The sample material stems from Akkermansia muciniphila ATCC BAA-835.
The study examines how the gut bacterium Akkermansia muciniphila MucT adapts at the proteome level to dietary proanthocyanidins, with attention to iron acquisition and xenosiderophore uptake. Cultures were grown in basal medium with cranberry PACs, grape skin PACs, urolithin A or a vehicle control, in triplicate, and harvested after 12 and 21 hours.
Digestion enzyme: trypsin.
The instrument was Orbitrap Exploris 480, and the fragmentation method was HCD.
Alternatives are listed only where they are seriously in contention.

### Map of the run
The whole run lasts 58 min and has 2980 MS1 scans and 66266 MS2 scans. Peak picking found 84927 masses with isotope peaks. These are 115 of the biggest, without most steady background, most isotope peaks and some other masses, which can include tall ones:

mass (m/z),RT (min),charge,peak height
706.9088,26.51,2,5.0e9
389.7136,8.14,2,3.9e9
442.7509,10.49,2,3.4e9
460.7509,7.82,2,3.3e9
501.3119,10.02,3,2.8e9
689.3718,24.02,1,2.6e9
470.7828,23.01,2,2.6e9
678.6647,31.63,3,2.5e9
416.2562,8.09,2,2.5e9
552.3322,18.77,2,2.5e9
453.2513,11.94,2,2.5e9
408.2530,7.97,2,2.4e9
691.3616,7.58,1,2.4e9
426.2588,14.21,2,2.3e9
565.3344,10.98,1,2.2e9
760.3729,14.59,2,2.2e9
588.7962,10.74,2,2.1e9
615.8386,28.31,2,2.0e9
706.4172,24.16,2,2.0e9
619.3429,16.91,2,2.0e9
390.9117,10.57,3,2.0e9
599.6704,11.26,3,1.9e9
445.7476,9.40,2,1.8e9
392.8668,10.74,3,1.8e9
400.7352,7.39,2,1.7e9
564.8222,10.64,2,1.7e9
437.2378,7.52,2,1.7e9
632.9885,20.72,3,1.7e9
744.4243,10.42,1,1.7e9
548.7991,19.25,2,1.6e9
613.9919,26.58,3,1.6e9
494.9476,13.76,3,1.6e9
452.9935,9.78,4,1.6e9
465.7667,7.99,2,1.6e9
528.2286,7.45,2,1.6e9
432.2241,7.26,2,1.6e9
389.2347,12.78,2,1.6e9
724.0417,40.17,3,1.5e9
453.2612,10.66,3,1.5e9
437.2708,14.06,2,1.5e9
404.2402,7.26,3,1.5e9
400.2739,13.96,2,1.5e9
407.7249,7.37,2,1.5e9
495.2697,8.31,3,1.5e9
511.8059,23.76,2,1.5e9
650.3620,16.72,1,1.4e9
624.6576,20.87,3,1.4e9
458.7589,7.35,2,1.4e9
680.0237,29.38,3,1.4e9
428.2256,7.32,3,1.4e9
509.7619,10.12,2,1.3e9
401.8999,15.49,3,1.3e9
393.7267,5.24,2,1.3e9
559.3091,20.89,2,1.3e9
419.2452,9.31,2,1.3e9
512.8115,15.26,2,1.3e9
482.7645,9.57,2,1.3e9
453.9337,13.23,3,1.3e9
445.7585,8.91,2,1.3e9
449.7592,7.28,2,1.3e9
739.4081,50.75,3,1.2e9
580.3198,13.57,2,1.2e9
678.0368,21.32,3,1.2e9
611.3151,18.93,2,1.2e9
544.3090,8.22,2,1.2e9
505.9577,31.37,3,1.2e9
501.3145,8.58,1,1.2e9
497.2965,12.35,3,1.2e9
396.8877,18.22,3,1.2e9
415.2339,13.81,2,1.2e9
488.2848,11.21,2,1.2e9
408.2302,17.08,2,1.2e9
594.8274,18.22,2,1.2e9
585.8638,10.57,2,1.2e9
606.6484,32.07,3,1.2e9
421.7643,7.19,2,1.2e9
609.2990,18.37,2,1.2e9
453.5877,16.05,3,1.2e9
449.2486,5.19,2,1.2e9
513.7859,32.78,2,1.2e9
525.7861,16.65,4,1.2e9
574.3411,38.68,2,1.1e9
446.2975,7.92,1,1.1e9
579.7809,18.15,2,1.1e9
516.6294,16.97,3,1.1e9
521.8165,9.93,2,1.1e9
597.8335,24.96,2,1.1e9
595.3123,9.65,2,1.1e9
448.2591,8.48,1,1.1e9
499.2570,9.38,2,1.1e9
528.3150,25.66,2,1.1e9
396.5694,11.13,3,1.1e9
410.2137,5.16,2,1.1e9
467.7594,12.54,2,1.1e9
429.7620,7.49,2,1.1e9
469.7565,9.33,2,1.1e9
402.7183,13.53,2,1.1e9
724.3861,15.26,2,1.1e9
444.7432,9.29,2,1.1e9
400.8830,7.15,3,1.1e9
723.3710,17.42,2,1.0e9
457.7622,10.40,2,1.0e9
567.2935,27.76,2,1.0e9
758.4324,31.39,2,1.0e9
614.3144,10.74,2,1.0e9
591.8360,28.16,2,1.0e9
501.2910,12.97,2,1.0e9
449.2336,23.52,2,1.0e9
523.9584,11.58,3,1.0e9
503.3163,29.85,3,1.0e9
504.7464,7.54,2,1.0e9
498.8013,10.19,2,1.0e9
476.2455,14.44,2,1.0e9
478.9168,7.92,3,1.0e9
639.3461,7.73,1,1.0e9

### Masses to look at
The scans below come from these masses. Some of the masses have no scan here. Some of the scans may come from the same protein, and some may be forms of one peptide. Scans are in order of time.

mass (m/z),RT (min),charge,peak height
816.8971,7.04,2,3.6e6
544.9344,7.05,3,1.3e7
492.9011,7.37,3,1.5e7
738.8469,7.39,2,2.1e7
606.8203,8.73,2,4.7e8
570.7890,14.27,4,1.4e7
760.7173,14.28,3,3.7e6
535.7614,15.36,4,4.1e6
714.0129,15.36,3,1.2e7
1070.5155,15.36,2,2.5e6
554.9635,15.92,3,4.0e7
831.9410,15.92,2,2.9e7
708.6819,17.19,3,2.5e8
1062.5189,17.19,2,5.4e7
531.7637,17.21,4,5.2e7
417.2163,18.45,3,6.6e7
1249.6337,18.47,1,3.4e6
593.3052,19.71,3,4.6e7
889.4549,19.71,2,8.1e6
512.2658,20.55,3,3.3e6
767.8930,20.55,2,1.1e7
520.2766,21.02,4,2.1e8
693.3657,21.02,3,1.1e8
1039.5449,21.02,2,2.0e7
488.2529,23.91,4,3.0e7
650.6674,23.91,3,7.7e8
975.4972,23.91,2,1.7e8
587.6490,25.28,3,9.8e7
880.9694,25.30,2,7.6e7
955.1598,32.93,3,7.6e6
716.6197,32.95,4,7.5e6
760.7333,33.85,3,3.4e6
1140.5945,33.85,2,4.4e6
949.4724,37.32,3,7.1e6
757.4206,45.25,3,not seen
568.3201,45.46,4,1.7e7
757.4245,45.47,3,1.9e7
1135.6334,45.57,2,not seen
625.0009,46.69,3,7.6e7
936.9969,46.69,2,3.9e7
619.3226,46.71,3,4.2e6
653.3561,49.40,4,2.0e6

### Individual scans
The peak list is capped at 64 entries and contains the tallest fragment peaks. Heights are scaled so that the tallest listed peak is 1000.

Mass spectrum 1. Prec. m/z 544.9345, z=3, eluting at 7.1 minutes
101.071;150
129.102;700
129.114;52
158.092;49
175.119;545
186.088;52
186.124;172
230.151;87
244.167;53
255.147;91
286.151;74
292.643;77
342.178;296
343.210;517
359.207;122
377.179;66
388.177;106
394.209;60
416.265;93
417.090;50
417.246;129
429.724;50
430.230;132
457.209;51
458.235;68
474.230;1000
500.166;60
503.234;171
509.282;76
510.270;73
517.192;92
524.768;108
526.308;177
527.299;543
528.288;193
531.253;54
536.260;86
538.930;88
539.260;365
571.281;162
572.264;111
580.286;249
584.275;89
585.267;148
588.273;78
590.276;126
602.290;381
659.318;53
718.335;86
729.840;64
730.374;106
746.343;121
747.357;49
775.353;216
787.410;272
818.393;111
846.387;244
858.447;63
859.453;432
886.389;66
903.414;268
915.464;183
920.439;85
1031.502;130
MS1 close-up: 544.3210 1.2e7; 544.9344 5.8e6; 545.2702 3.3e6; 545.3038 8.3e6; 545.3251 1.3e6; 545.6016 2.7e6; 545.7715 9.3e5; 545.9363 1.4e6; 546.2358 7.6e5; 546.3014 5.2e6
Fragment assignments: 175.119 y1; 377.179 y3; 474.230 y4; 602.290 y5; 730.374 y6; 787.410 y7; 394.209 y7++; 858.447 y8; 429.724 y8++; 915.464 y9; 458.235 y9++; 503.234 b4; 590.276 b5; 718.335 b6; 775.353 b7; 388.177 b7++; 846.387 b8; 903.414 b9; 1031.502 b10; 580.286 b11++; 729.840 b14++; 158.092 y1-NH3; 457.209 y4-NH3; 584.275 y5-H2O; 585.267 y5-NH3; 292.643 y5-H2O++; 572.264 b5-H2O; 886.389 b9-NH3; 571.281 b11-H2O++; 129.114 a1; 747.357 a7; 818.393 a8; 538.930 prec-H2O+++; 539.260 prec-NH3+++; 186.088 internal QG; 186.124 internal GK; 101.071 Imm-Q
Candidate sequences: {"RNTMSQGAGKQPSDR": "99%"}
Protein: Tetratricopeptide TPR_2 repeat protein (Amuc_0544, B2UP12)

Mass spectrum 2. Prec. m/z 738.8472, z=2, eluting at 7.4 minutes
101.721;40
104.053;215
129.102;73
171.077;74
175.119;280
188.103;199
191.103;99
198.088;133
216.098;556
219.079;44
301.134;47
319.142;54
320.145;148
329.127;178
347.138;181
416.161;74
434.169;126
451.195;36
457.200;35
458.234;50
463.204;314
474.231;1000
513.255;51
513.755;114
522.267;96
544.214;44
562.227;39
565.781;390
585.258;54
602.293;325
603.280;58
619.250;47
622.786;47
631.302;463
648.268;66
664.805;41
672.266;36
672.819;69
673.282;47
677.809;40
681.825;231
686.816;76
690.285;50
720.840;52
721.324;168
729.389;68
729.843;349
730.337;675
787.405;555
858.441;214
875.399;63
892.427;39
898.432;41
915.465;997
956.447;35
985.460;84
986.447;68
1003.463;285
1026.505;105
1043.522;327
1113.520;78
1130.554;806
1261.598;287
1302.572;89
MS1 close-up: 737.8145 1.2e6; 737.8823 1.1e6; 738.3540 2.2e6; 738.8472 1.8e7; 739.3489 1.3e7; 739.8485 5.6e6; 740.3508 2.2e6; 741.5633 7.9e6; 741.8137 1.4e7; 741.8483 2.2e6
Against scan 1, this peptide measures about 156.10 Da lighter. Recurring here: scan 1's y1, y4, y5, y7, y8, y9 and y9++. Shifted by that mass: scan 1's b4 to 347.138 (b3 here), b5 to 434.169 (b4 here), b6 to 562.227 (b5 here), b7 to 619.250 (b6 here), b8 to 690.285 (b7 here).
Fragment assignments: 175.119 y1; 474.231 y4; 602.293 y5; 787.405 y7; 858.441 y8; 915.465 y9; 458.234 y9++; 1043.522 y10; 522.267 y10++; 1130.554 y11; 565.781 y11++; 1261.598 y12; 631.302 y12++; 681.825 y13++; 216.098 b2; 347.138 b3; 434.169 b4; 562.227 b5; 619.250 b6; 690.285 b7; 875.399 b9; 1003.463 b10; 1302.572 b13; 457.200 y4-NH3; 585.258 y5-NH3; 898.432 y9-NH3; 1026.505 y10-NH3; 513.255 y10-H2O++; 513.755 y10-NH3++; 1113.520 y11-NH3; 622.786 y12-NH3++; 672.819 y13-H2O++; 198.088 b2-H2O; 329.127 b3-H2O; 416.161 b4-H2O; 544.214 b5-H2O; 985.460 b10-H2O; 188.103 a2; 319.142 a3; 729.843 prec-H2O++; 730.337 prec-NH3++; 219.079 internal MS; 104.053 Imm-M
Candidate sequences: {"NTMSQGAGKQPSDR": "99%"}
Protein: Tetratricopeptide TPR_2 repeat protein (Amuc_0544, B2UP12)

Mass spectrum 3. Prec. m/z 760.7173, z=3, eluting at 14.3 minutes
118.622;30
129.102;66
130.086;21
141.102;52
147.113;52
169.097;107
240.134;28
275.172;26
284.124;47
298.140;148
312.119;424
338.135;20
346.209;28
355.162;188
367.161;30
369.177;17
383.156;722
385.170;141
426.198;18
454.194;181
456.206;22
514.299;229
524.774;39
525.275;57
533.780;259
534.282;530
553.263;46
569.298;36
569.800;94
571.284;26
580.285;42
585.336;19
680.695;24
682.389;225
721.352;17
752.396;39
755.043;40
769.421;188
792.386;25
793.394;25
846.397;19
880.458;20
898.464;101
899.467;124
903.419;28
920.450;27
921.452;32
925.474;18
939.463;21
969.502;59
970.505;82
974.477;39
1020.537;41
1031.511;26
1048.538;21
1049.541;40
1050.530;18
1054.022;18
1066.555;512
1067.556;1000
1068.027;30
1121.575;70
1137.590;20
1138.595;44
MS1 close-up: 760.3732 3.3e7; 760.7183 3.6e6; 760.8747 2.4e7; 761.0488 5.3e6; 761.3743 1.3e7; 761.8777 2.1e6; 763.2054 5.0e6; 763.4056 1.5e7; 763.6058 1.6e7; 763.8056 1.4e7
Compared with scan 1, the neutral mass is about 647.35 Da heavier. Shared peaks include scan 1's b8, b9, b10 and b11++. Shifted by that mass: that scan's y4 to 1121.575 (y9 here).
Fragment assignments: 147.113 y1; 1121.575 y9; 846.397 b8; 903.419 b9; 1031.511 b10; 580.285 b11++; 974.477 b18++; 129.102 y1-H2O; 130.086 y1-NH3; 880.458 y16-H2O++; 571.284 b11-H2O++; 755.043 prec-NH3+++
Candidate sequences: {"RNTMSQGAGKQPSDRYVAWK": "90%"}
Protein: Tetratricopeptide TPR_2 repeat protein (Amuc_0544, B2UP12)

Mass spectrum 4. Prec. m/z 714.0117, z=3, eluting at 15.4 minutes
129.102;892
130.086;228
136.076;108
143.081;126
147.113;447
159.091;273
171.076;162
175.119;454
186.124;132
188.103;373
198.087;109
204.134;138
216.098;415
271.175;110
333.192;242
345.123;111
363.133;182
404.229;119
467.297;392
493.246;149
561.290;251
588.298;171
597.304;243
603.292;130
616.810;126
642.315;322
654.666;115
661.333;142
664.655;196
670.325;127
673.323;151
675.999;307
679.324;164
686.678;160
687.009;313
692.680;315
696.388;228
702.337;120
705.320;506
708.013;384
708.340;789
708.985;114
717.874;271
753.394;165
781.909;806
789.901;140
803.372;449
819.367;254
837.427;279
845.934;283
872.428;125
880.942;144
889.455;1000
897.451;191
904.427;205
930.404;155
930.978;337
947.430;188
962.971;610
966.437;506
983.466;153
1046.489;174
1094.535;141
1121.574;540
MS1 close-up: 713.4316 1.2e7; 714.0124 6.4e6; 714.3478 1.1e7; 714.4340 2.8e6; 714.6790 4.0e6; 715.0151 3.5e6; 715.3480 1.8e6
Relative to scan 3, this peptide measures about 140.12 Da lighter. The peaks in common include scan 3's y1 and y9. Shifted by that mass, divided by the ion's charge: scan 3's b18++ to 904.427 (b17++ here).
Fragment assignments: 147.113 y1; 333.192 y2; 404.229 y3; 1121.574 y9; 561.290 y9++; 717.874 y12++; 753.394 y13++; 781.909 y14++; 845.934 y15++; 889.455 y16++; 962.971 y17++; 642.315 y17+++; 675.999 y18+++; 216.098 b2; 363.133 b3; 819.367 b15++; 904.427 b17++; 129.102 y1-H2O; 130.086 y1-NH3; 616.810 y10-NH3++; 837.427 y15-NH3++; 880.942 y16-NH3++; 198.087 b2-H2O; 345.123 b3-H2O; 188.103 a2; 692.680 prec-CH4SO+++; 708.013 prec-H2O+++; 708.340 prec-NH3+++; 186.124 internal GK; 136.076 Imm-Y; 159.091 Imm-W
Candidate sequences: {"NTM[+15.9949]SQGAGKQPSDRYVAWK": "99%"}
Protein: Tetratricopeptide TPR_2 repeat protein (Amuc_0544, B2UP12)

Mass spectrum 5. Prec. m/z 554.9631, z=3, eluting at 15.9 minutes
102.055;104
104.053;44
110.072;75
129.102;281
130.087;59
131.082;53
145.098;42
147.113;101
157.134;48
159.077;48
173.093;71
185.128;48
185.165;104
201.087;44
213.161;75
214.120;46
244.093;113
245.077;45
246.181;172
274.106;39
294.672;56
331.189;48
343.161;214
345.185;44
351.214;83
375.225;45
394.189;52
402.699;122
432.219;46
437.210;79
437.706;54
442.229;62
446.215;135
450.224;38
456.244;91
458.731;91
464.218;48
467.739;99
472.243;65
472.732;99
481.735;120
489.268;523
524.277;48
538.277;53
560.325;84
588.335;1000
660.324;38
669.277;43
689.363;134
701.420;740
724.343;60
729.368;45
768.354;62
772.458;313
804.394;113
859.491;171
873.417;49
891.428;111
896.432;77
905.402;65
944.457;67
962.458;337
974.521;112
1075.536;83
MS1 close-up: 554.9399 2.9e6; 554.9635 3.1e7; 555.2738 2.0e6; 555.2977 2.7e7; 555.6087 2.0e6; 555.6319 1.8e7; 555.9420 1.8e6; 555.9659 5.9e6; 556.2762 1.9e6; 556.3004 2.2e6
Fragment assignments: 147.113 y1; 246.181 y2; 375.225 y3; 489.268 y4; 588.335 y5; 294.672 y5++; 701.420 y6; 351.214 y6++; 772.458 y7; 859.491 y8; 974.521 y9; 129.102 b2++; 560.325 b5; 689.363 b6; 345.185 b6++; 804.394 b7; 402.699 b7++; 891.428 b8; 446.215 b8++; 962.458 b9; 481.735 b9++; 1075.536 b10; 538.277 b10++; 130.087 y1-NH3; 472.243 y4-NH3; 394.189 b7-NH3++; 873.417 b8-H2O; 437.210 b8-H2O++; 437.706 b8-NH3++; 944.457 b9-H2O; 472.732 b9-H2O++; 131.082 internal SA-CO; 145.098 internal TA-CO; 157.134 internal AL-CO; 159.077 internal SA; 173.093 internal TA; 185.128 internal AL; 185.165 internal LV-CO; 201.087 internal AE; 213.161 internal LV; 214.120 internal VN; 244.093 internal NE; 245.077 internal ED; 274.106 internal DSA; 343.161 internal VNE; 442.229 internal VNEV; 456.244 internal LVNE; 102.055 Imm-E; 104.053 Imm-M
Candidate sequences: {"KKMTAEDSALVNEVK": "99%"}
Protein: Tetratricopeptide TPR_2 repeat protein (Amuc_0544, B2UP12)

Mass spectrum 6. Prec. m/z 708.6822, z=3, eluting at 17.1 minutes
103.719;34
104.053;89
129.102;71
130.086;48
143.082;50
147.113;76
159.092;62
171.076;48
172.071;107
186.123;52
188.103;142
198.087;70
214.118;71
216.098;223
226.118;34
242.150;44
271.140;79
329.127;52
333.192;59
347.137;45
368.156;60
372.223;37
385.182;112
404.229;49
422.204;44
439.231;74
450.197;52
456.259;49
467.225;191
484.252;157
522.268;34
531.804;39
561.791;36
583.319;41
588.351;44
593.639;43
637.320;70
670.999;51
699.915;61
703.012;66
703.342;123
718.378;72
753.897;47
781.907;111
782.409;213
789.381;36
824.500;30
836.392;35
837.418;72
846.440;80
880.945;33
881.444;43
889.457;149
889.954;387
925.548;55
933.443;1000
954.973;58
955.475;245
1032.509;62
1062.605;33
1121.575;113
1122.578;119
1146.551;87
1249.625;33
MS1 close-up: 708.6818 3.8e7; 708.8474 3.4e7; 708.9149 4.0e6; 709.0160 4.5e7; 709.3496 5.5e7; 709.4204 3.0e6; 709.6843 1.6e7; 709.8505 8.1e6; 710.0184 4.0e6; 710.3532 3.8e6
Relative to scan 4, the neutral mass is about 15.99 Da lighter. The peaks in common include that scan's b2, y1, y2, y3, y9, y14++ and y16++. Shifted by that mass, divided by the ion's charge: that scan's b3 to 347.137, y17++ to 954.973.
Fragment assignments: 147.113 y1; 333.192 y2; 404.229 y3; 1121.575 y9; 1249.625 y10; 781.907 y14++; 889.457 y16++; 954.973 y17++; 216.098 b2; 347.137 b3; 129.102 y1-H2O; 130.086 y1-NH3; 837.418 y15-NH3++; 880.945 y16-NH3++; 198.087 b2-H2O; 329.127 b3-H2O; 188.103 a2; 703.012 prec-NH3+++; 104.053 Imm-M; 159.092 Imm-W; 703.342 prec-NH3+++ iso1; 881.444 y16-NH3++ iso1; 1122.578 y9 iso1
Candidate sequences: {"NTMSQGAGKQPSDRYVAWK": "90%"}
Protein: Tetratricopeptide TPR_2 repeat protein (Amuc_0544, B2UP12)
Likely also present: LQLHTIKPNPGAK (2+), giving 242.150 b2; 372.223 y4; 583.319 y6; 824.500 y8; 925.548 y9; 1062.605 y10

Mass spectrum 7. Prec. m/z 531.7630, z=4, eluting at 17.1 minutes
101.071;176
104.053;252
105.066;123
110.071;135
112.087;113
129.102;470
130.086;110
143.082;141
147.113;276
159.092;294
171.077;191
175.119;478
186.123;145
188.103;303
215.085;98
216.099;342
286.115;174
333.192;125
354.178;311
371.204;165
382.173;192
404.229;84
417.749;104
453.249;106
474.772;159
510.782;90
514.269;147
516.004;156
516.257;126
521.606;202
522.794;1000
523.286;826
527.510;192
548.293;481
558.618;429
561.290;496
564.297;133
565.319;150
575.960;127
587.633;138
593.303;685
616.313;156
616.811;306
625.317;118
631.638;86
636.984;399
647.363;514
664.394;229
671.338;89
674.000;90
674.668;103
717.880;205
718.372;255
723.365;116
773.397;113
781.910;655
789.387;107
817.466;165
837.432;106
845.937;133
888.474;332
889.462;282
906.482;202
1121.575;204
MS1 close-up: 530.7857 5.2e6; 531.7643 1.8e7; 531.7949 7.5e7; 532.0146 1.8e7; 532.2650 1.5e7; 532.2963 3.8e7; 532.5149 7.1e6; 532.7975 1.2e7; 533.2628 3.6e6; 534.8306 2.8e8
Same neutral mass as scan 6, at another charge and at about the same time. The peaks in common include scan 6's b2, y1, y2, y3, y9, y14++ and y16++.
Fragment assignments: 147.113 y1; 333.192 y2; 404.229 y3; 1121.575 y9; 561.290 y9++; 625.317 y10++; 717.880 y12++; 781.910 y14++; 521.606 y14+++; 845.937 y15++; 564.297 y15+++; 889.462 y16++; 593.303 y16+++; 636.984 y17+++; 216.099 b2; 129.102 y1-H2O; 130.086 y1-NH3; 616.313 y10-H2O++; 616.811 y10-NH3++; 773.397 y14-NH3++; 837.432 y15-NH3++; 188.103 a2; 527.510 prec-NH3++++; 186.123 internal GK; 101.071 Imm-Q; 104.053 Imm-M; 112.087 Imm-R-NH3; 159.092 Imm-W
Candidate sequences: {"NTMSQGAGKQPSDRYVAWK": "99%"}
Protein: Tetratricopeptide TPR_2 repeat protein (Amuc_0544, B2UP12)
Likely also present: GGNGLVSFRR (2+), giving 175.119 y1; 286.115 b4; 565.319 y4; 664.394 y5; 888.474 b9

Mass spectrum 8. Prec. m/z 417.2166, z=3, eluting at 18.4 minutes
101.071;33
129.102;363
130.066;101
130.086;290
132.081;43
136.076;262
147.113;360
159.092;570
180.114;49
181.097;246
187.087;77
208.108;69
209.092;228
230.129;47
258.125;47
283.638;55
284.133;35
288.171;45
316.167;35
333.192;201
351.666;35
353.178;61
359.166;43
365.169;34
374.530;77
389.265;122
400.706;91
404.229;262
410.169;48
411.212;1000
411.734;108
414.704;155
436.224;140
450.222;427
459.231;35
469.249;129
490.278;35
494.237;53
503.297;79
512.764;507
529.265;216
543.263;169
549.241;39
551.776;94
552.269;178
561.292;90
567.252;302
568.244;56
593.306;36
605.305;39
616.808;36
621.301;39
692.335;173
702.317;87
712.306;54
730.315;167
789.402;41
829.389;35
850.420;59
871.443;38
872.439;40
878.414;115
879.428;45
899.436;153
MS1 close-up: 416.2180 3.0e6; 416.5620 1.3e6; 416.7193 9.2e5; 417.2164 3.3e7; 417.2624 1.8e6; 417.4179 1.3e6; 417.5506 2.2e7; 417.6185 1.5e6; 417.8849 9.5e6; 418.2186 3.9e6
Relative to scan 7, this peptide measures about 874.39 Da lighter. The peaks in common include scan 7's y1, y2, y3 and y9++.
Fragment assignments: 147.113 y1; 333.192 y2; 404.229 y3; 503.297 y4; 411.734 y6++; 469.249 y7++; 512.764 y8++; 561.292 y9++; 374.530 y9+++; 459.231 b8++; 552.269 b9++; 129.102 y1-H2O; 130.086 y1-NH3; 316.167 y2-NH3; 208.108 b2-H2O; 209.092 b2-NH3; 410.169 b4-H2O; 567.252 b5-NH3; 283.638 b5-H2O++; 284.133 b5-NH3++; 730.315 b6-NH3; 365.169 b6-H2O++; 829.389 b7-NH3; 414.704 b7-H2O++; 899.436 b8-H2O; 450.222 b8-H2O++; 543.263 b9-H2O++; 101.071 a1; 411.212 prec-H2O+++; 230.129 internal AW-CO; 258.125 internal AW; 359.166 internal SDR; 490.278 internal RYVA; 136.076 Imm-Y; 159.092 Imm-W
Candidate sequences: {"QPSDRYVAWK": "99%"}
Protein: Tetratricopeptide TPR_2 repeat protein (Amuc_0544, B2UP12)

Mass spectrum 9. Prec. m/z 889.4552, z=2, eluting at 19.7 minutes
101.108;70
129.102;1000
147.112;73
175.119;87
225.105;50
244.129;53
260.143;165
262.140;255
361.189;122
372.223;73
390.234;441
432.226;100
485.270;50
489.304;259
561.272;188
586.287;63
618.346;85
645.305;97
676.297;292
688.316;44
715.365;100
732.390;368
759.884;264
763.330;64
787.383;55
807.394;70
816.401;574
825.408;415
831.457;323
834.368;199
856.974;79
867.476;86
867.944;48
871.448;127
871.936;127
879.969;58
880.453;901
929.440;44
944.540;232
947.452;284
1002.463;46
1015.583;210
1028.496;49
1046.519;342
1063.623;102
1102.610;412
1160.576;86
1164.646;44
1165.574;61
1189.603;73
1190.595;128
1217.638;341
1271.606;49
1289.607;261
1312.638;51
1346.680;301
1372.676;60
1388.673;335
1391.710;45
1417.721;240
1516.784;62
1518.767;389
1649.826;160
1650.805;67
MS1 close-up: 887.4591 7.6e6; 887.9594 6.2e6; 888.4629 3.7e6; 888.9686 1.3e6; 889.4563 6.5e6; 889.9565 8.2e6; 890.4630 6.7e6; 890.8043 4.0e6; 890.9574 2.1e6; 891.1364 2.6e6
Fragment assignments: 147.112 y1; 262.140 y2; 390.234 y3; 489.304 y4; 618.346 y5; 732.390 y6; 831.457 y7; 944.540 y8; 1015.583 y9; 1102.610 y10; 1217.638 y11; 1346.680 y12; 1417.721 y13; 1518.767 y14; 759.884 y14++; 825.408 y15++; 260.143 b2; 361.189 b3; 432.226 b4; 561.272 b5; 676.297 b6; 763.330 b7; 834.368 b8; 947.452 b9; 1046.519 b10; 1289.607 b12; 645.305 b12++; 1388.673 b13; 1516.784 b14; 816.401 b15++; 129.102 y1-H2O; 244.129 y2-H2O; 372.223 y3-H2O; 715.365 y6-NH3; 929.440 b9-H2O; 1271.606 b12-H2O; 807.394 b15-H2O++; 101.108 a1; 880.453 prec-H2O++
Candidate sequences: {"KMTAEDSALVNEVKDK": "99%"}
Protein: Tetratricopeptide TPR_2 repeat protein (Amuc_0544, B2UP12)

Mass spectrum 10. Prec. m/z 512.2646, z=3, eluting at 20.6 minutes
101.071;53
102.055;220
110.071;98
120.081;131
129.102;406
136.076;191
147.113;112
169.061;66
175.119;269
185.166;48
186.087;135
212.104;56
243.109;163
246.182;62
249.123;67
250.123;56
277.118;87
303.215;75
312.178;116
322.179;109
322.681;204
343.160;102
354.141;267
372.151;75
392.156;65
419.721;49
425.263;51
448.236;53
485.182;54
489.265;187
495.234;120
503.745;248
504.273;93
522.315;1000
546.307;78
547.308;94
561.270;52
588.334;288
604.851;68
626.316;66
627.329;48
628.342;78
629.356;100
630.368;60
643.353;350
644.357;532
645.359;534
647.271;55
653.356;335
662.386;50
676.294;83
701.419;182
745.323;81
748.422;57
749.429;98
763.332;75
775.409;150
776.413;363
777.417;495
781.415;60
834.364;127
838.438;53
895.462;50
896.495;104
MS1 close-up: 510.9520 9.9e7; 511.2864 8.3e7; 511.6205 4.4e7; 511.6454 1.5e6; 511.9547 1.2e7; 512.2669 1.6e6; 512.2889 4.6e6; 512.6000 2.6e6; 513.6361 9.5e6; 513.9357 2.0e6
Relative to scan 5, the neutral mass is about 128.10 Da lighter. Shared peaks include that scan's y1, y2, y4, y5 and y6. Moved by the same mass: that scan's b6 to 561.270 (b5 here), b7 to 676.294 (b6 here), b8 to 763.332 (b7 here), b9 to 834.364 (b8 here).
Fragment assignments: 147.113 y1; 246.182 y2; 489.265 y4; 588.334 y5; 701.419 y6; 561.270 b5; 676.294 b6; 763.332 b7; 834.364 b8; 129.102 y1-H2O; 745.323 b7-H2O; 102.055 Imm-E
Candidate sequences: {"KMTAEDSALVNEVK": "90%"}
Protein: Tetratricopeptide TPR_2 repeat protein (Amuc_0544, B2UP12)

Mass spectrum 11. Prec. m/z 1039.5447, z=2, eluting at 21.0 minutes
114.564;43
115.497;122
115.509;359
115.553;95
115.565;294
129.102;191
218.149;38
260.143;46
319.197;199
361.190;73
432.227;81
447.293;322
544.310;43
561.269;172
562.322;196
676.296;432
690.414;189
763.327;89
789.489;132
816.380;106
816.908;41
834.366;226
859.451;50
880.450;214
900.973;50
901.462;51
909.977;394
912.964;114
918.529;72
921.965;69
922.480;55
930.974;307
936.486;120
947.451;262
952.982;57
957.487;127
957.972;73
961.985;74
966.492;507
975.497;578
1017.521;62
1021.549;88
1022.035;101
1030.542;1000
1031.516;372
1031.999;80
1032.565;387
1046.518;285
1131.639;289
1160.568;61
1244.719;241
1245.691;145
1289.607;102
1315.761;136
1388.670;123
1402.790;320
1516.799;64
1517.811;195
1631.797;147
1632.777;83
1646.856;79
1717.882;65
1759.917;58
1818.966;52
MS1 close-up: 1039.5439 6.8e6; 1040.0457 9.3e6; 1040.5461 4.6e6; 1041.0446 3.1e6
Relative to scan 9, this peptide measures about 300.18 Da heavier. Shared peaks include that scan's b5, b6, b7, b8, b9, b10, b12 and b13. Shifted by that mass, divided by the ion's charge: that scan's b15++ to 966.492 (b18++ here), y1 to 447.293 (y4 here), y2 to 562.322 (y5 here), y3 to 690.414 (y6 here), y4 to 789.489 (y7 here).
Fragment assignments: 218.149 y2; 319.197 y3; 447.293 y4; 562.322 y5; 690.414 y6; 789.489 y7; 918.529 y8; 1032.565 y9; 1131.639 y10; 1244.719 y11; 1315.761 y12; 1402.790 y13; 1517.811 y14; 1646.856 y15; 1717.882 y16; 859.451 y16++; 1818.966 y17; 909.977 y17++; 975.497 y18++; 260.143 b2; 361.190 b3; 432.227 b4; 561.269 b5; 676.296 b6; 763.327 b7; 834.366 b8; 947.451 b9; 1046.518 b10; 1160.568 b11; 1289.607 b12; 1388.670 b13; 1631.797 b15; 880.450 b16++; 930.974 b17++; 966.492 b18++; 129.102 y1-H2O; 544.310 y5-H2O; 900.973 y17-H2O++; 901.462 y17-NH3++; 921.965 b17-H2O++; 957.487 b18-H2O++; 957.972 b18-NH3++; 1030.542 prec-H2O++
Candidate sequences: {"KMTAEDSALVNEVKDKTAK": "99%"}
Protein: Tetratricopeptide TPR_2 repeat protein (Amuc_0544, B2UP12)

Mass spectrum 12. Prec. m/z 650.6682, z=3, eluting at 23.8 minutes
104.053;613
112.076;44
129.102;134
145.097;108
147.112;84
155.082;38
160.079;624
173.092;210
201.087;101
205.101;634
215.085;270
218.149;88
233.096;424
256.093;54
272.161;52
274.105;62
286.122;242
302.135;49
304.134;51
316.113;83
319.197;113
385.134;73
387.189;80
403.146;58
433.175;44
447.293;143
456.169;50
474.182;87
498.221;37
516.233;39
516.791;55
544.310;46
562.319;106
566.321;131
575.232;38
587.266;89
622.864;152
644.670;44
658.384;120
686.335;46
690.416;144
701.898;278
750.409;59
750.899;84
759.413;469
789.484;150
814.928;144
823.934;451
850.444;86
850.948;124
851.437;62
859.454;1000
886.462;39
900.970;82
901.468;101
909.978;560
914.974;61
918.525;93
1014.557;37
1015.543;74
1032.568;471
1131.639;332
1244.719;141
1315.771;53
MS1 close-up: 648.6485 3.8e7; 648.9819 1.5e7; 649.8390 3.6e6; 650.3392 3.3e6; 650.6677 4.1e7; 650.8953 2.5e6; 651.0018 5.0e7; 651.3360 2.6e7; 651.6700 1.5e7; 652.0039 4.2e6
Compared with scan 11, this peptide measures about 128.09 Da lighter. Recurring here: that scan's y7, y8, y9, y10, y11, y12, y16++ and y17++. Moved by the same mass: scan 11's b3 to 233.096 (b2 here), b4 to 304.134 (b3 here), b5 to 433.175 (b4 here).
Fragment assignments: 147.112 y1; 218.149 y2; 319.197 y3; 447.293 y4; 562.319 y5; 690.416 y6; 789.484 y7; 918.525 y8; 1032.568 y9; 516.791 y9++; 1131.639 y10; 566.321 y10++; 1244.719 y11; 622.864 y11++; 1315.771 y12; 658.384 y12++; 701.898 y13++; 759.413 y14++; 823.934 y15++; 859.454 y16++; 909.978 y17++; 233.096 b2; 304.134 b3; 433.175 b4; 129.102 y1-H2O; 544.310 y5-H2O; 1014.557 y9-H2O; 1015.543 y9-NH3; 750.409 y14-H2O++; 750.899 y14-NH3++; 814.928 y15-H2O++; 850.444 y16-H2O++; 850.948 y16-NH3++; 900.970 y17-H2O++; 901.468 y17-NH3++; 215.085 b2-H2O; 286.122 b3-H2O; 205.101 a2; 644.670 prec-H2O+++; 145.097 internal TA-CO; 155.082 internal TA-H2O; 173.092 internal TA; 201.087 internal AE; 256.093 internal DSA-H2O; 272.161 internal SAL; 274.105 internal DSA; 302.135 internal TAE; 316.113 internal AED; 387.189 internal DSAL; 403.146 internal AEDS; 104.053 Imm-M
Candidate sequences: {"MTAEDSALVNEVKDKTAK": "99%"}
Protein: Tetratricopeptide TPR_2 repeat protein (Amuc_0544, B2UP12)

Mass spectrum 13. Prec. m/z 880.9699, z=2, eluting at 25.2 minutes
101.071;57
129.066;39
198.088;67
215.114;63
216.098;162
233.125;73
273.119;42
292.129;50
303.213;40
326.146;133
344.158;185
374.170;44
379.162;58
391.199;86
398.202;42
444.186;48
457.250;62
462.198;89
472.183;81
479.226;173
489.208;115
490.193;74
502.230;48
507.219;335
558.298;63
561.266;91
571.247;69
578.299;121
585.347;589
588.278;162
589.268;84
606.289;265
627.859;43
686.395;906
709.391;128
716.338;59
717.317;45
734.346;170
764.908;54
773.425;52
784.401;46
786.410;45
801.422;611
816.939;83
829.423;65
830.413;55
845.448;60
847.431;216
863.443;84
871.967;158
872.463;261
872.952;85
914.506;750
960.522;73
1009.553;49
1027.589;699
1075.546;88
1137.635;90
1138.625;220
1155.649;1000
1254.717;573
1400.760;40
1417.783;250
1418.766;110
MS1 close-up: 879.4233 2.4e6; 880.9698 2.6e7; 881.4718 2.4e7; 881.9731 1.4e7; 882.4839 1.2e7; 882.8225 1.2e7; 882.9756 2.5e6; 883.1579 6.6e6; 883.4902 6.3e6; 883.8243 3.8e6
Fragment assignments: 303.213 y2; 585.347 y5; 686.395 y6; 801.422 y7; 914.506 y8; 1027.589 y9; 1155.649 y10; 1254.717 y11; 627.859 y11++; 1417.783 y12; 709.391 y12++; 773.425 y13++; 816.939 y14++; 845.448 y15++; 129.066 b2; 216.098 b3; 344.158 b4; 507.219 b5; 606.289 b6; 734.346 b7; 847.431 b8; 960.522 b9; 1075.546 b10; 784.401 y7-NH3; 1137.635 y10-H2O; 1138.625 y10-NH3; 1400.760 y12-NH3; 764.908 y13-NH3++; 198.088 b3-H2O; 326.146 b4-H2O; 489.208 b5-H2O; 490.193 b5-NH3; 588.278 b6-H2O; 716.338 b7-H2O; 717.317 b7-NH3; 829.423 b8-H2O; 101.071 a2; 479.226 a5; 871.967 prec-H2O++; 872.463 prec-NH3++; 273.119 internal GSQ; 292.129 internal QY; 379.162 internal SQY; 391.199 internal QYV
Candidate sequences: {"AGSQYVQLLDTPANRK": "99%"}
Protein: Tetratricopeptide TPR_2 repeat protein (Amuc_0544, B2UP12)

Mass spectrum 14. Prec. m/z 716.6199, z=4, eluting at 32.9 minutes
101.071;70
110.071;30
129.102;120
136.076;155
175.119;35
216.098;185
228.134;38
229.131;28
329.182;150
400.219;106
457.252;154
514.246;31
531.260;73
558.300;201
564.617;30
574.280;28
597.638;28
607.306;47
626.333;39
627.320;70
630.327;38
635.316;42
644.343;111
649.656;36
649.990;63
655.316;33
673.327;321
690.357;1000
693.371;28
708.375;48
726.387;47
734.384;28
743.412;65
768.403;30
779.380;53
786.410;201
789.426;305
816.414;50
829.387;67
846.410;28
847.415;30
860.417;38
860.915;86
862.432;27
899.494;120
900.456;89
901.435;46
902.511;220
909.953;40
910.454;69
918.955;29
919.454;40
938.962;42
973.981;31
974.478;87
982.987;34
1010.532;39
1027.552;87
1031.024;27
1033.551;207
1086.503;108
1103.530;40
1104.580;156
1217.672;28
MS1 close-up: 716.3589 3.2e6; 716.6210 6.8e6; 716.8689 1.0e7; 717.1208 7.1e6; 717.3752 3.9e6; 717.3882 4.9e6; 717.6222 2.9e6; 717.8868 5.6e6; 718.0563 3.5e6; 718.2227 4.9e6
Fragment assignments: 175.119 y1; 457.252 y4; 229.131 y4++; 558.300 y5; 673.327 y6; 786.410 y7; 899.494 y8; 1027.552 y9; 846.410 b7; 1103.530 b9; 918.955 b16++; 982.987 b17++; 655.316 y6-H2O; 768.403 y7-H2O; 1010.532 y9-NH3; 829.387 b7-NH3; 1086.503 b9-NH3; 607.306 b10-H2O++; 779.380 b14-NH3++; 860.417 b15-H2O++; 860.915 b15-NH3++; 909.953 b16-H2O++; 973.981 b17-H2O++; 974.478 b17-NH3++; 101.071 a1; 136.076 Imm-Y; 910.454 b16-H2O++ iso1; 919.454 b16++ iso1
Candidate sequences: {"QPSDRYVAWKAGSQYVQLLDTPANR": "90%"}
Protein: Tetratricopeptide TPR_2 repeat protein (Amuc_0544, B2UP12)
Likely also present: TNLAMLVPPASYR (2+), giving 216.098 b2; 329.182 b3; 400.219 b4; 531.260 b5; 644.343 b6; 690.357 y6; 743.412 b7; 789.426 y7; 902.511 y8; 1033.551 y9; 1104.580 y10; 1217.672 y11

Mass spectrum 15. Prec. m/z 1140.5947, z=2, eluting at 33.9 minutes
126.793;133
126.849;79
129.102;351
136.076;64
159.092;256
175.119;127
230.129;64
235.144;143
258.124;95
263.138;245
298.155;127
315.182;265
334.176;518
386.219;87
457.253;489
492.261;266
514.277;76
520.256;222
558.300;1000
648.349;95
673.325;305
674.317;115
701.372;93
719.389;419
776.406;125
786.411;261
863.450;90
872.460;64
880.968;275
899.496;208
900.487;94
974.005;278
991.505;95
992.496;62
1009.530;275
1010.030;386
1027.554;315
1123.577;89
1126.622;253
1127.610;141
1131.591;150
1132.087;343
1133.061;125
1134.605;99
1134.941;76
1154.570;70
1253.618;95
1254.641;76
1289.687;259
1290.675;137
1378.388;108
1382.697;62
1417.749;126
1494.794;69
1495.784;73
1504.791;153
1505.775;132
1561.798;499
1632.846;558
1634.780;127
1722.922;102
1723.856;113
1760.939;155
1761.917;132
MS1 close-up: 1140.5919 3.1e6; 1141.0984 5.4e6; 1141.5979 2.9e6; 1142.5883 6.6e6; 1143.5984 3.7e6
Against scan 14, the neutral mass is about 583.28 Da lighter. Shared peaks include scan 14's y1, y4, y5, y6, y7, y8 and y9. Moved by the same mass: that scan's b7 to 263.138 (b2 here), b9 to 520.256 (b4 here).
Fragment assignments: 175.119 y1; 457.253 y4; 558.300 y5; 673.325 y6; 786.411 y7; 899.496 y8; 1027.554 y9; 1126.622 y10; 1289.687 y11; 1417.749 y12; 1504.791 y13; 1561.798 y14; 1632.846 y15; 1760.939 y16; 880.968 y16++; 974.005 y17++; 1009.530 y18++; 263.138 b2; 334.176 b3; 520.256 b4; 648.349 b5; 719.389 b6; 776.406 b7; 863.450 b8; 991.505 b9; 1154.570 b10; 1253.618 b11; 1494.794 b13; 872.460 y16-NH3++; 701.372 b6-H2O; 235.144 a2; 492.261 a4; 1131.591 prec-H2O++; 1132.087 prec-NH3++; 230.129 internal AW-CO; 258.124 internal AW; 315.182 internal WK; 386.219 internal AWK; 136.076 Imm-Y; 159.092 Imm-W; 1010.030 y18++ iso1; 1495.784 b13 iso1
Candidate sequences: {"YVAWKAGSQYVQLLDTPANR": "99%"}
Protein: Tetratricopeptide TPR_2 repeat protein (Amuc_0544, B2UP12)

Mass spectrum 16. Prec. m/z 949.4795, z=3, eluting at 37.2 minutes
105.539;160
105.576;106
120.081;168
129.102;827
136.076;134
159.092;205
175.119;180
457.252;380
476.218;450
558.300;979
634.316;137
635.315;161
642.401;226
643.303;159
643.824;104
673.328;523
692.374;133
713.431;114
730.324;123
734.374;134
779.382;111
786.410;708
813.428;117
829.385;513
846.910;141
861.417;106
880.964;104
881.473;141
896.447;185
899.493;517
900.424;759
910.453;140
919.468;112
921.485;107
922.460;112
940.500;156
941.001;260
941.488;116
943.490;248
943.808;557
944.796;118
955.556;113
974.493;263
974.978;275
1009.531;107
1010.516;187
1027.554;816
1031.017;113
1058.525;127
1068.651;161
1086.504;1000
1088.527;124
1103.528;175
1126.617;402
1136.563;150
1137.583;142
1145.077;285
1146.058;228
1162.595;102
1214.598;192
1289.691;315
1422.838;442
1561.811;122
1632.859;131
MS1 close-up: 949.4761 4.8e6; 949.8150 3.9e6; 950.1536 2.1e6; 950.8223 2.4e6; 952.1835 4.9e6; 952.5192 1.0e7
Relative to scan 14, the neutral mass is about 17.03 Da lighter. The peaks in common include that scan's y1, y4, y5, y6, y7, y8 and y9. Moved by the same mass, divided by the ion's charge: scan 14's b7 to 829.385, b9 to 1086.504, b16++ to 910.453.
Fragment assignments: 175.119 y1; 457.252 y4; 558.300 y5; 673.328 y6; 786.410 y7; 899.493 y8; 1027.554 y9; 1126.617 y10; 1289.691 y11; 1561.811 y14; 1632.859 y15; 880.964 y16++; 1009.531 y18++; 730.324 b6; 829.385 b7; 900.424 b8; 1086.504 b9; 1214.598 b10; 779.382 b14++; 910.453 b16++; 1031.017 b18++; 1145.077 b20++; 881.473 y8-H2O; 1010.516 y9-NH3; 634.316 b11-H2O++; 1136.563 b20-NH3++; 943.490 prec-H2O+++; 943.808 prec-NH3+++; 136.076 Imm-Y; 159.092 Imm-W
Candidate sequences: {"[-17.0265]-QPSDRYVAWKAGSQYVQLLDTPANR": "99%"}
Protein: Tetratricopeptide TPR_2 repeat protein (Amuc_0544, B2UP12)

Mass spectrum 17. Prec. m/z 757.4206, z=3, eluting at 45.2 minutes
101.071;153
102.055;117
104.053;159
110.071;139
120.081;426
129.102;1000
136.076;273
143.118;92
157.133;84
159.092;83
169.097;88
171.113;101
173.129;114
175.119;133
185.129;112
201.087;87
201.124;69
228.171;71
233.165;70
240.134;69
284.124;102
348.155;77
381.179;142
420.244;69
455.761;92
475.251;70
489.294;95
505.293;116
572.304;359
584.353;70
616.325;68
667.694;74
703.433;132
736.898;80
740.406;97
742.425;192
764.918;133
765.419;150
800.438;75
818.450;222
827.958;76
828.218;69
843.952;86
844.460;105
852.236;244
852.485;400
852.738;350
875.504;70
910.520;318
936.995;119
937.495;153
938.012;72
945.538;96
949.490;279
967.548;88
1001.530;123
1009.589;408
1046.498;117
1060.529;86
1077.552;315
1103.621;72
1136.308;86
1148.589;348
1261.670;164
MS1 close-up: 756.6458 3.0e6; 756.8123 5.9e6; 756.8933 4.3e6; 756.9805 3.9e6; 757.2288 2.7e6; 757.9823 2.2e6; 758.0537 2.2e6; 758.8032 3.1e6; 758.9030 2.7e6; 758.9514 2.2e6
Fragment assignments: 175.119 y1; 489.294 y3; 703.433 y5; 818.450 y6; 949.490 y7; 475.251 y7++; 1077.552 y8; 1148.589 y9; 1261.670 y10; 764.918 y13++; 800.438 y14++; 843.952 y15++; 936.995 y16++; 667.694 y17+++; 171.113 b2; 584.353 b5; 742.425 b7; 420.244 b8++; 910.520 b9; 455.761 b9++; 1009.589 b10; 505.293 b10++; 1060.529 y8-NH3; 143.118 a2; 240.134 internal APA; 101.071 Imm-Q; 104.053 Imm-M; 159.092 Imm-W; 765.419 y13++ iso1; 844.460 y15++ iso1; 937.495 y16++ iso1
Candidate sequences: {"GLVKWSAPAVLAQMDTLWKR": "99%"}
Protein: Tetratricopeptide TPR_2 repeat protein (Amuc_0544, B2UP12)

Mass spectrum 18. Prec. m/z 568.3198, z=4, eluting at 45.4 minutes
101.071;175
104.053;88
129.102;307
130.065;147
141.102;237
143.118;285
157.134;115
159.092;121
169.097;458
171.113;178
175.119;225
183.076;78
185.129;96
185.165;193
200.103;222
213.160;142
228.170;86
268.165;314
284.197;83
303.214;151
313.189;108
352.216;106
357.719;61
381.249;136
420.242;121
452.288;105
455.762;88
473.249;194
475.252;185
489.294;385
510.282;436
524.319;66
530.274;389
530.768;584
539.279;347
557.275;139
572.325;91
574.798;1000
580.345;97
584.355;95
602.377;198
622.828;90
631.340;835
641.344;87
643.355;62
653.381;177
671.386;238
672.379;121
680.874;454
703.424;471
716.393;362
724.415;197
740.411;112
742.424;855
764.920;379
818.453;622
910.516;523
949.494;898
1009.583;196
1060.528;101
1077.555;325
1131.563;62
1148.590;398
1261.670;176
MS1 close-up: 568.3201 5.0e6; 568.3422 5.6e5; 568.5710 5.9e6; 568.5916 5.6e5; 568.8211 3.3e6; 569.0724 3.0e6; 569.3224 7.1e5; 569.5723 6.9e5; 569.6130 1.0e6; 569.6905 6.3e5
Same neutral mass as scan 17, in a different charge state and at about the same time. Shared peaks include scan 17's y5, y6, y7, y7++, y8, y9, y10 and y13++.
Fragment assignments: 175.119 y1; 303.214 y2; 489.294 y3; 602.377 y4; 703.424 y5; 352.216 y5++; 818.453 y6; 949.494 y7; 475.252 y7++; 1077.555 y8; 539.279 y8++; 1148.590 y9; 574.798 y9++; 1261.670 y10; 631.340 y10++; 680.874 y11++; 716.393 y12++; 764.920 y13++; 510.282 y13+++; 171.113 b2; 584.355 b5; 671.386 b6; 742.424 b7; 420.242 b8++; 910.516 b9; 455.762 b9++; 1009.583 b10; 1060.528 y8-NH3; 530.274 y8-H2O++; 530.768 y8-NH3++; 1131.563 y9-NH3; 622.828 y10-NH3++; 381.249 b4-NH3; 653.381 b6-H2O; 724.415 b7-H2O; 143.118 a2; 141.102 internal AP-CO; 157.134 internal LA-CO; 169.097 internal AP; 185.129 internal LA; 185.165 internal LV-CO; 200.103 internal AQ; 213.160 internal LV; 228.170 internal VK; 268.165 internal PAV; 284.197 internal AVL; 313.189 internal LAQ; 452.288 internal PAVLA; 473.249 internal KWSA; 580.345 internal PAVLAQ; 101.071 Imm-Q; 104.053 Imm-M; 159.092 Imm-W
Candidate sequences: {"GLVKWSAPAVLAQMDTLWKR": "99%"}
Protein: Tetratricopeptide TPR_2 repeat protein (Amuc_0544, B2UP12)

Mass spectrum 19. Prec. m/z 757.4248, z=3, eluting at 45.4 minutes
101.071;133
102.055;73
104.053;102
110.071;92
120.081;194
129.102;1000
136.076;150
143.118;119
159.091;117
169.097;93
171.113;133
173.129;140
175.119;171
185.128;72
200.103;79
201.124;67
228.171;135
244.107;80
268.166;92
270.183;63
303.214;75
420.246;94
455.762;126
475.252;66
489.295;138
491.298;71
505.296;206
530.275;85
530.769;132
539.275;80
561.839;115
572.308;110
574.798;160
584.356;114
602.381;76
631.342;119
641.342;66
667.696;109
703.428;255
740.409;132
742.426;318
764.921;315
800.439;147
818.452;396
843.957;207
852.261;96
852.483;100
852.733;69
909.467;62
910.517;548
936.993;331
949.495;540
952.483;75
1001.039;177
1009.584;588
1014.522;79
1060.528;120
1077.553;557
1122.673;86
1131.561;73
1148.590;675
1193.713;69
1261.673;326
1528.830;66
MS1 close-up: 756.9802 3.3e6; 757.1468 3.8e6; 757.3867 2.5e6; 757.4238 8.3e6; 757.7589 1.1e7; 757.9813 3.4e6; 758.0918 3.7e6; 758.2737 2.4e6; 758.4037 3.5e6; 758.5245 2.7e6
Same neutral mass as scan 18, at another charge and at about the same time. The peaks in common include scan 18's y7++, y8, y8++, y9, y9++, y10, y10++ and y13++.
Fragment assignments: 175.119 y1; 303.214 y2; 489.295 y3; 602.381 y4; 703.428 y5; 818.452 y6; 949.495 y7; 475.252 y7++; 1077.553 y8; 539.275 y8++; 1148.590 y9; 574.798 y9++; 1261.673 y10; 631.342 y10++; 1528.830 y13; 764.921 y13++; 800.439 y14++; 843.957 y15++; 936.993 y16++; 1001.039 y17++; 667.696 y17+++; 171.113 b2; 270.183 b3; 584.356 b5; 742.426 b7; 420.246 b8++; 910.517 b9; 455.762 b9++; 1009.584 b10; 505.296 b10++; 1122.673 b11; 561.839 b11++; 1193.713 b12; 1060.528 y8-NH3; 530.275 y8-H2O++; 530.769 y8-NH3++; 1131.561 y9-NH3; 143.118 a2; 169.097 internal AP; 185.128 internal LA; 200.103 internal AQ; 228.171 internal VK; 268.166 internal PAV; 101.071 Imm-Q; 104.053 Imm-M; 159.091 Imm-W
Candidate sequences: {"GLVKWSAPAVLAQMDTLWKR": "99%"}
Protein: Tetratricopeptide TPR_2 repeat protein (Amuc_0544, B2UP12)

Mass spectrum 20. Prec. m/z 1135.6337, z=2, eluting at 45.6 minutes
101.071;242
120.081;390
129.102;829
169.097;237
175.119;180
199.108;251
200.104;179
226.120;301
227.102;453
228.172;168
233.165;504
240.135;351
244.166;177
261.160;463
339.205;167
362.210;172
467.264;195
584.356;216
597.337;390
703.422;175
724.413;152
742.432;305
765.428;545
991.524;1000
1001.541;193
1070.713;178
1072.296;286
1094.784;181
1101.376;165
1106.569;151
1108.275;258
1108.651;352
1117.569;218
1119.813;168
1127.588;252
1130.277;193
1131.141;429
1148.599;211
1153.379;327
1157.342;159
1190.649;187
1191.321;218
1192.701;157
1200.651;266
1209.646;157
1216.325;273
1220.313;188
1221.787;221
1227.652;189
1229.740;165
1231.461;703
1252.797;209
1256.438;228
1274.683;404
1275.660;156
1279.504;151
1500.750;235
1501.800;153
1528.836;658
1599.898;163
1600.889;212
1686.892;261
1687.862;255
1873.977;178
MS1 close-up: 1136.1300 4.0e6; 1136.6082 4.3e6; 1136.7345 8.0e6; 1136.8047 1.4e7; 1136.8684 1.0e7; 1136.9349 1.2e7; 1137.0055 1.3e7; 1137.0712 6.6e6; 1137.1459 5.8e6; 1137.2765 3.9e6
Same neutral mass as scan 19, in a different charge state and at about the same time. Recurring here: that scan's b5, b7, y1, y5, y9 and y13.
Fragment assignments: 175.119 y1; 703.422 y5; 1148.599 y9; 1528.836 y13; 1599.898 y14; 1686.892 y15; 584.356 b5; 742.432 b7; 724.413 b7-H2O; 101.071 Imm-Q; 1600.889 y14 iso1
Candidate sequences: {"GLVKWSAPAVLAQMDTLWKR": "90%"}
Protein: Tetratricopeptide TPR_2 repeat protein (Amuc_0544, B2UP12)

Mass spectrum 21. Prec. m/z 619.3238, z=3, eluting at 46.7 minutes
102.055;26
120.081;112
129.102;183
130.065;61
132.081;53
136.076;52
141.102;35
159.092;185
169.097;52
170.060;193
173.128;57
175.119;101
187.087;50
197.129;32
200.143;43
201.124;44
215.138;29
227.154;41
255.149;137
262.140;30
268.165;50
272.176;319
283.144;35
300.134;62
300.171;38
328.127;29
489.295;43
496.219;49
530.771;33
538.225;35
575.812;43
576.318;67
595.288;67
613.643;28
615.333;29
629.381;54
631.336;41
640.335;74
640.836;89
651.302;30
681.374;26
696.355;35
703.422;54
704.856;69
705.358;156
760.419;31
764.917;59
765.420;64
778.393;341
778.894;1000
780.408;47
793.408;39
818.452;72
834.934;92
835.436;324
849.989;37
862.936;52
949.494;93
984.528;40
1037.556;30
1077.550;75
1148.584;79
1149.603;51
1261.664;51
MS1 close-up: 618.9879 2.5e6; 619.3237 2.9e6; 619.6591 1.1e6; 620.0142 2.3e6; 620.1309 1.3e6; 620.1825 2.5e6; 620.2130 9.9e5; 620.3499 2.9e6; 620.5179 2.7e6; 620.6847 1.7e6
Fragment assignments: none made
Candidate sequences: none found

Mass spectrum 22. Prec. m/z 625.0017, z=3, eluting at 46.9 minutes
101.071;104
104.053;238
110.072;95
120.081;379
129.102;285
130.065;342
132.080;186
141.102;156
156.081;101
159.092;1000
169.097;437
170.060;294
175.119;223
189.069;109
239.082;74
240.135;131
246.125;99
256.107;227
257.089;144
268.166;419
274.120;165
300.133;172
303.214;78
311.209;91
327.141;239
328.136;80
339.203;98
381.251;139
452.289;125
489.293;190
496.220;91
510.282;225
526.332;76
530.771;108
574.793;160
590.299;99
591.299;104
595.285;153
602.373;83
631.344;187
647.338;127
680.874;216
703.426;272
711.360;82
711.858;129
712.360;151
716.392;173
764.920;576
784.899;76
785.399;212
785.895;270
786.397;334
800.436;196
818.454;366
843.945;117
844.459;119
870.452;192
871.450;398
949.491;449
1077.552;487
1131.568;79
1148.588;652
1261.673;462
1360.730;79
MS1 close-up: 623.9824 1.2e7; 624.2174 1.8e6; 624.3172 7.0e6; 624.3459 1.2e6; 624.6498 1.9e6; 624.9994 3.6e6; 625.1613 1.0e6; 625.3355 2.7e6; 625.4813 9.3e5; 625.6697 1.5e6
Relative to scan 17, this peptide measures about 397.26 Da lighter. Recurring here: scan 17's y6, y7, y8, y9, y10, y13++, y14++ and y15++.
Fragment assignments: 175.119 y1; 303.214 y2; 489.293 y3; 602.373 y4; 703.426 y5; 818.454 y6; 949.491 y7; 1077.552 y8; 1148.588 y9; 574.793 y9++; 1261.673 y10; 631.344 y10++; 1360.730 y11; 680.874 y11++; 716.392 y12++; 764.920 y13++; 510.282 y13+++; 800.436 y14++; 843.945 y15++; 274.120 b2; 530.771 y8-NH3++; 1131.568 y9-NH3; 256.107 b2-H2O; 327.141 b3-H2O; 246.125 a2; 141.102 internal AP-CO; 169.097 internal AP; 240.135 internal APA; 268.166 internal PAV; 339.203 internal APAV; 381.251 internal PAVL; 452.289 internal PAVLA; 101.071 Imm-Q; 104.053 Imm-M; 159.092 Imm-W
Candidate sequences: {"WSAPAVLAQMDTLWKR": "99%"}
Protein: Tetratricopeptide TPR_2 repeat protein (Amuc_0544, B2UP12)

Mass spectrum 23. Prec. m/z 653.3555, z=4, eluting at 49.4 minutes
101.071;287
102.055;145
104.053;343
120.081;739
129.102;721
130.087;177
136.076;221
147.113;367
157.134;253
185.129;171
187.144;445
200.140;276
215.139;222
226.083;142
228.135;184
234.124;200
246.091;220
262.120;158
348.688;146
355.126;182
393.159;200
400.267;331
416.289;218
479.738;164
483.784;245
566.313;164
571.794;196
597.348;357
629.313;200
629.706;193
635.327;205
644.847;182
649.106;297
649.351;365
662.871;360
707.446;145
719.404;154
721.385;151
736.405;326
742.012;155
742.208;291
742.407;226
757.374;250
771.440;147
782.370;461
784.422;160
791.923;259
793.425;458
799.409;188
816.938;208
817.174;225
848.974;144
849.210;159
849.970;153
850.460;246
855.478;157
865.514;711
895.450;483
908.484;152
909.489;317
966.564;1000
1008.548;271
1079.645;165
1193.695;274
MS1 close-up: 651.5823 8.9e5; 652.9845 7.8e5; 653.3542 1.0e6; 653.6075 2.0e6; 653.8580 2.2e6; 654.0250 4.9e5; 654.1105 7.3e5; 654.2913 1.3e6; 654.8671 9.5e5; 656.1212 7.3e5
Fragment assignments: 147.113 y1; 416.289 y4; 707.446 y6; 865.514 y8; 966.564 y9; 483.784 y9++; 1079.645 y10; 1193.695 y11; 597.348 y11++; 662.871 y12++; 736.405 y13++; 793.425 y14++; 849.970 y15++; 799.409 b7; 129.102 y1-H2O; 130.087 y1-NH3; 784.422 y14-H2O++; 226.083 b2-NH3; 355.126 b3-NH3; 782.370 b7-NH3; 895.450 b8-NH3; 1008.548 b9-NH3; 635.327 b11-NH3++; 757.374 b13-H2O++; 101.071 a1; 649.106 prec-NH3++++; 157.134 internal AL-CO; 185.129 internal AL; 187.144 internal IT-CO; 200.140 internal KA; 215.139 internal IT; 228.135 internal IN; 234.124 internal NF-CO; 246.091 internal MN; 262.120 internal NF; 393.159 internal NFM; 102.055 Imm-E; 104.053 Imm-M; 120.081 Imm-F; 136.076 Imm-Y
Candidate sequences: {"QNELDKALINFMNITGTYKGLVK": "99%"}
Protein: Tetratricopeptide TPR_2 repeat protein (Amuc_0544, B2UP12)

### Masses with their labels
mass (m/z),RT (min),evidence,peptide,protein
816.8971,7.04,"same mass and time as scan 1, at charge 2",RNTMSQGAGKQPSDR,Tetratricopeptide TPR_2 repeat protein (B2UP12)
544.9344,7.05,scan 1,RNTMSQGAGKQPSDR,Tetratricopeptide TPR_2 repeat protein (B2UP12)
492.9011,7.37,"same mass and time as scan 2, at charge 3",NTMSQGAGKQPSDR,Tetratricopeptide TPR_2 repeat protein (B2UP12)
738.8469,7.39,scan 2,NTMSQGAGKQPSDR,Tetratricopeptide TPR_2 repeat protein (B2UP12)
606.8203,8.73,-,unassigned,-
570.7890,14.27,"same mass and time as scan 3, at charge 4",RNTMSQGAGKQPSDRYVAWK,Tetratricopeptide TPR_2 repeat protein (B2UP12)
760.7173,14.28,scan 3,RNTMSQGAGKQPSDRYVAWK,Tetratricopeptide TPR_2 repeat protein (B2UP12)
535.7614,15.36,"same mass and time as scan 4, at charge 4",NTM[+15.9949]SQGAGKQPSDRYVAWK,Tetratricopeptide TPR_2 repeat protein (B2UP12)
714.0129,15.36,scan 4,NTM[+15.9949]SQGAGKQPSDRYVAWK,Tetratricopeptide TPR_2 repeat protein (B2UP12)
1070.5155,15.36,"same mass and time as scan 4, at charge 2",NTM[+15.9949]SQGAGKQPSDRYVAWK,Tetratricopeptide TPR_2 repeat protein (B2UP12)
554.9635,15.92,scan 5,KKMTAEDSALVNEVK,Tetratricopeptide TPR_2 repeat protein (B2UP12)
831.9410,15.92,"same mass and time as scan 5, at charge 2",KKMTAEDSALVNEVK,Tetratricopeptide TPR_2 repeat protein (B2UP12)
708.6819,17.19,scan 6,NTMSQGAGKQPSDRYVAWK,Tetratricopeptide TPR_2 repeat protein (B2UP12)
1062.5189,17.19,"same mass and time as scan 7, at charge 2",NTMSQGAGKQPSDRYVAWK,Tetratricopeptide TPR_2 repeat protein (B2UP12)
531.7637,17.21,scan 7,NTMSQGAGKQPSDRYVAWK,Tetratricopeptide TPR_2 repeat protein (B2UP12)
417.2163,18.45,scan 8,QPSDRYVAWK,Tetratricopeptide TPR_2 repeat protein (B2UP12)
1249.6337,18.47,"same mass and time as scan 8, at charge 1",QPSDRYVAWK,Tetratricopeptide TPR_2 repeat protein (B2UP12)
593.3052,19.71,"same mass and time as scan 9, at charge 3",KMTAEDSALVNEVKDK,Tetratricopeptide TPR_2 repeat protein (B2UP12)
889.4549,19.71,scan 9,KMTAEDSALVNEVKDK,Tetratricopeptide TPR_2 repeat protein (B2UP12)
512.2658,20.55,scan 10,KMTAEDSALVNEVK,Tetratricopeptide TPR_2 repeat protein (B2UP12)
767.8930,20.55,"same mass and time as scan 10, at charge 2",KMTAEDSALVNEVK,Tetratricopeptide TPR_2 repeat protein (B2UP12)
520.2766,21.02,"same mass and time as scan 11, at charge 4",KMTAEDSALVNEVKDKTAK,Tetratricopeptide TPR_2 repeat protein (B2UP12)
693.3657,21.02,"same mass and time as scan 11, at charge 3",KMTAEDSALVNEVKDKTAK,Tetratricopeptide TPR_2 repeat protein (B2UP12)
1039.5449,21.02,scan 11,KMTAEDSALVNEVKDKTAK,Tetratricopeptide TPR_2 repeat protein (B2UP12)
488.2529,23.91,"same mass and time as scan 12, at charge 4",MTAEDSALVNEVKDKTAK,Tetratricopeptide TPR_2 repeat protein (B2UP12)
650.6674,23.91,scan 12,MTAEDSALVNEVKDKTAK,Tetratricopeptide TPR_2 repeat protein (B2UP12)
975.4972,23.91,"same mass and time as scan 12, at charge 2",MTAEDSALVNEVKDKTAK,Tetratricopeptide TPR_2 repeat protein (B2UP12)
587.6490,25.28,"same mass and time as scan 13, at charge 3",AGSQYVQLLDTPANRK,Tetratricopeptide TPR_2 repeat protein (B2UP12)
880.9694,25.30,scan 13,AGSQYVQLLDTPANRK,Tetratricopeptide TPR_2 repeat protein (B2UP12)
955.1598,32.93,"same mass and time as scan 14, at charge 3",QPSDRYVAWKAGSQYVQLLDTPANR,Tetratricopeptide TPR_2 repeat protein (B2UP12)
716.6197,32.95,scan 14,QPSDRYVAWKAGSQYVQLLDTPANR,Tetratricopeptide TPR_2 repeat protein (B2UP12)
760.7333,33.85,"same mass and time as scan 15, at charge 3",YVAWKAGSQYVQLLDTPANR,Tetratricopeptide TPR_2 repeat protein (B2UP12)
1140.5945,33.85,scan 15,YVAWKAGSQYVQLLDTPANR,Tetratricopeptide TPR_2 repeat protein (B2UP12)
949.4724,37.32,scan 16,[-17.0265]-QPSDRYVAWKAGSQYVQLLDTPANR,Tetratricopeptide TPR_2 repeat protein (B2UP12)
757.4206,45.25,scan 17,GLVKWSAPAVLAQMDTLWKR,Tetratricopeptide TPR_2 repeat protein (B2UP12)
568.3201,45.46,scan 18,GLVKWSAPAVLAQMDTLWKR,Tetratricopeptide TPR_2 repeat protein (B2UP12)
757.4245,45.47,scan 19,GLVKWSAPAVLAQMDTLWKR,Tetratricopeptide TPR_2 repeat protein (B2UP12)
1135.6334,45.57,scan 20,GLVKWSAPAVLAQMDTLWKR,Tetratricopeptide TPR_2 repeat protein (B2UP12)
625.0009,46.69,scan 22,WSAPAVLAQMDTLWKR,Tetratricopeptide TPR_2 repeat protein (B2UP12)
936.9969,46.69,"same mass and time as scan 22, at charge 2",WSAPAVLAQMDTLWKR,Tetratricopeptide TPR_2 repeat protein (B2UP12)
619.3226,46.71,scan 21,unassigned,-
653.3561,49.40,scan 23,QNELDKALINFMNITGTYKGLVK,Tetratricopeptide TPR_2 repeat protein (B2UP12)

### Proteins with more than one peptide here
- Scans 1, 2, 3, 4, 5, 6, 7, 8, 9, 10, 11, 12, 13, 14, 15, 16, 17, 18, 19, 20, 22 and 23: 16 peptides of Tetratricopeptide TPR_2 repeat protein (Amuc_0544, B2UP12). These scans cover residues 957-1049 of its 1077 residues.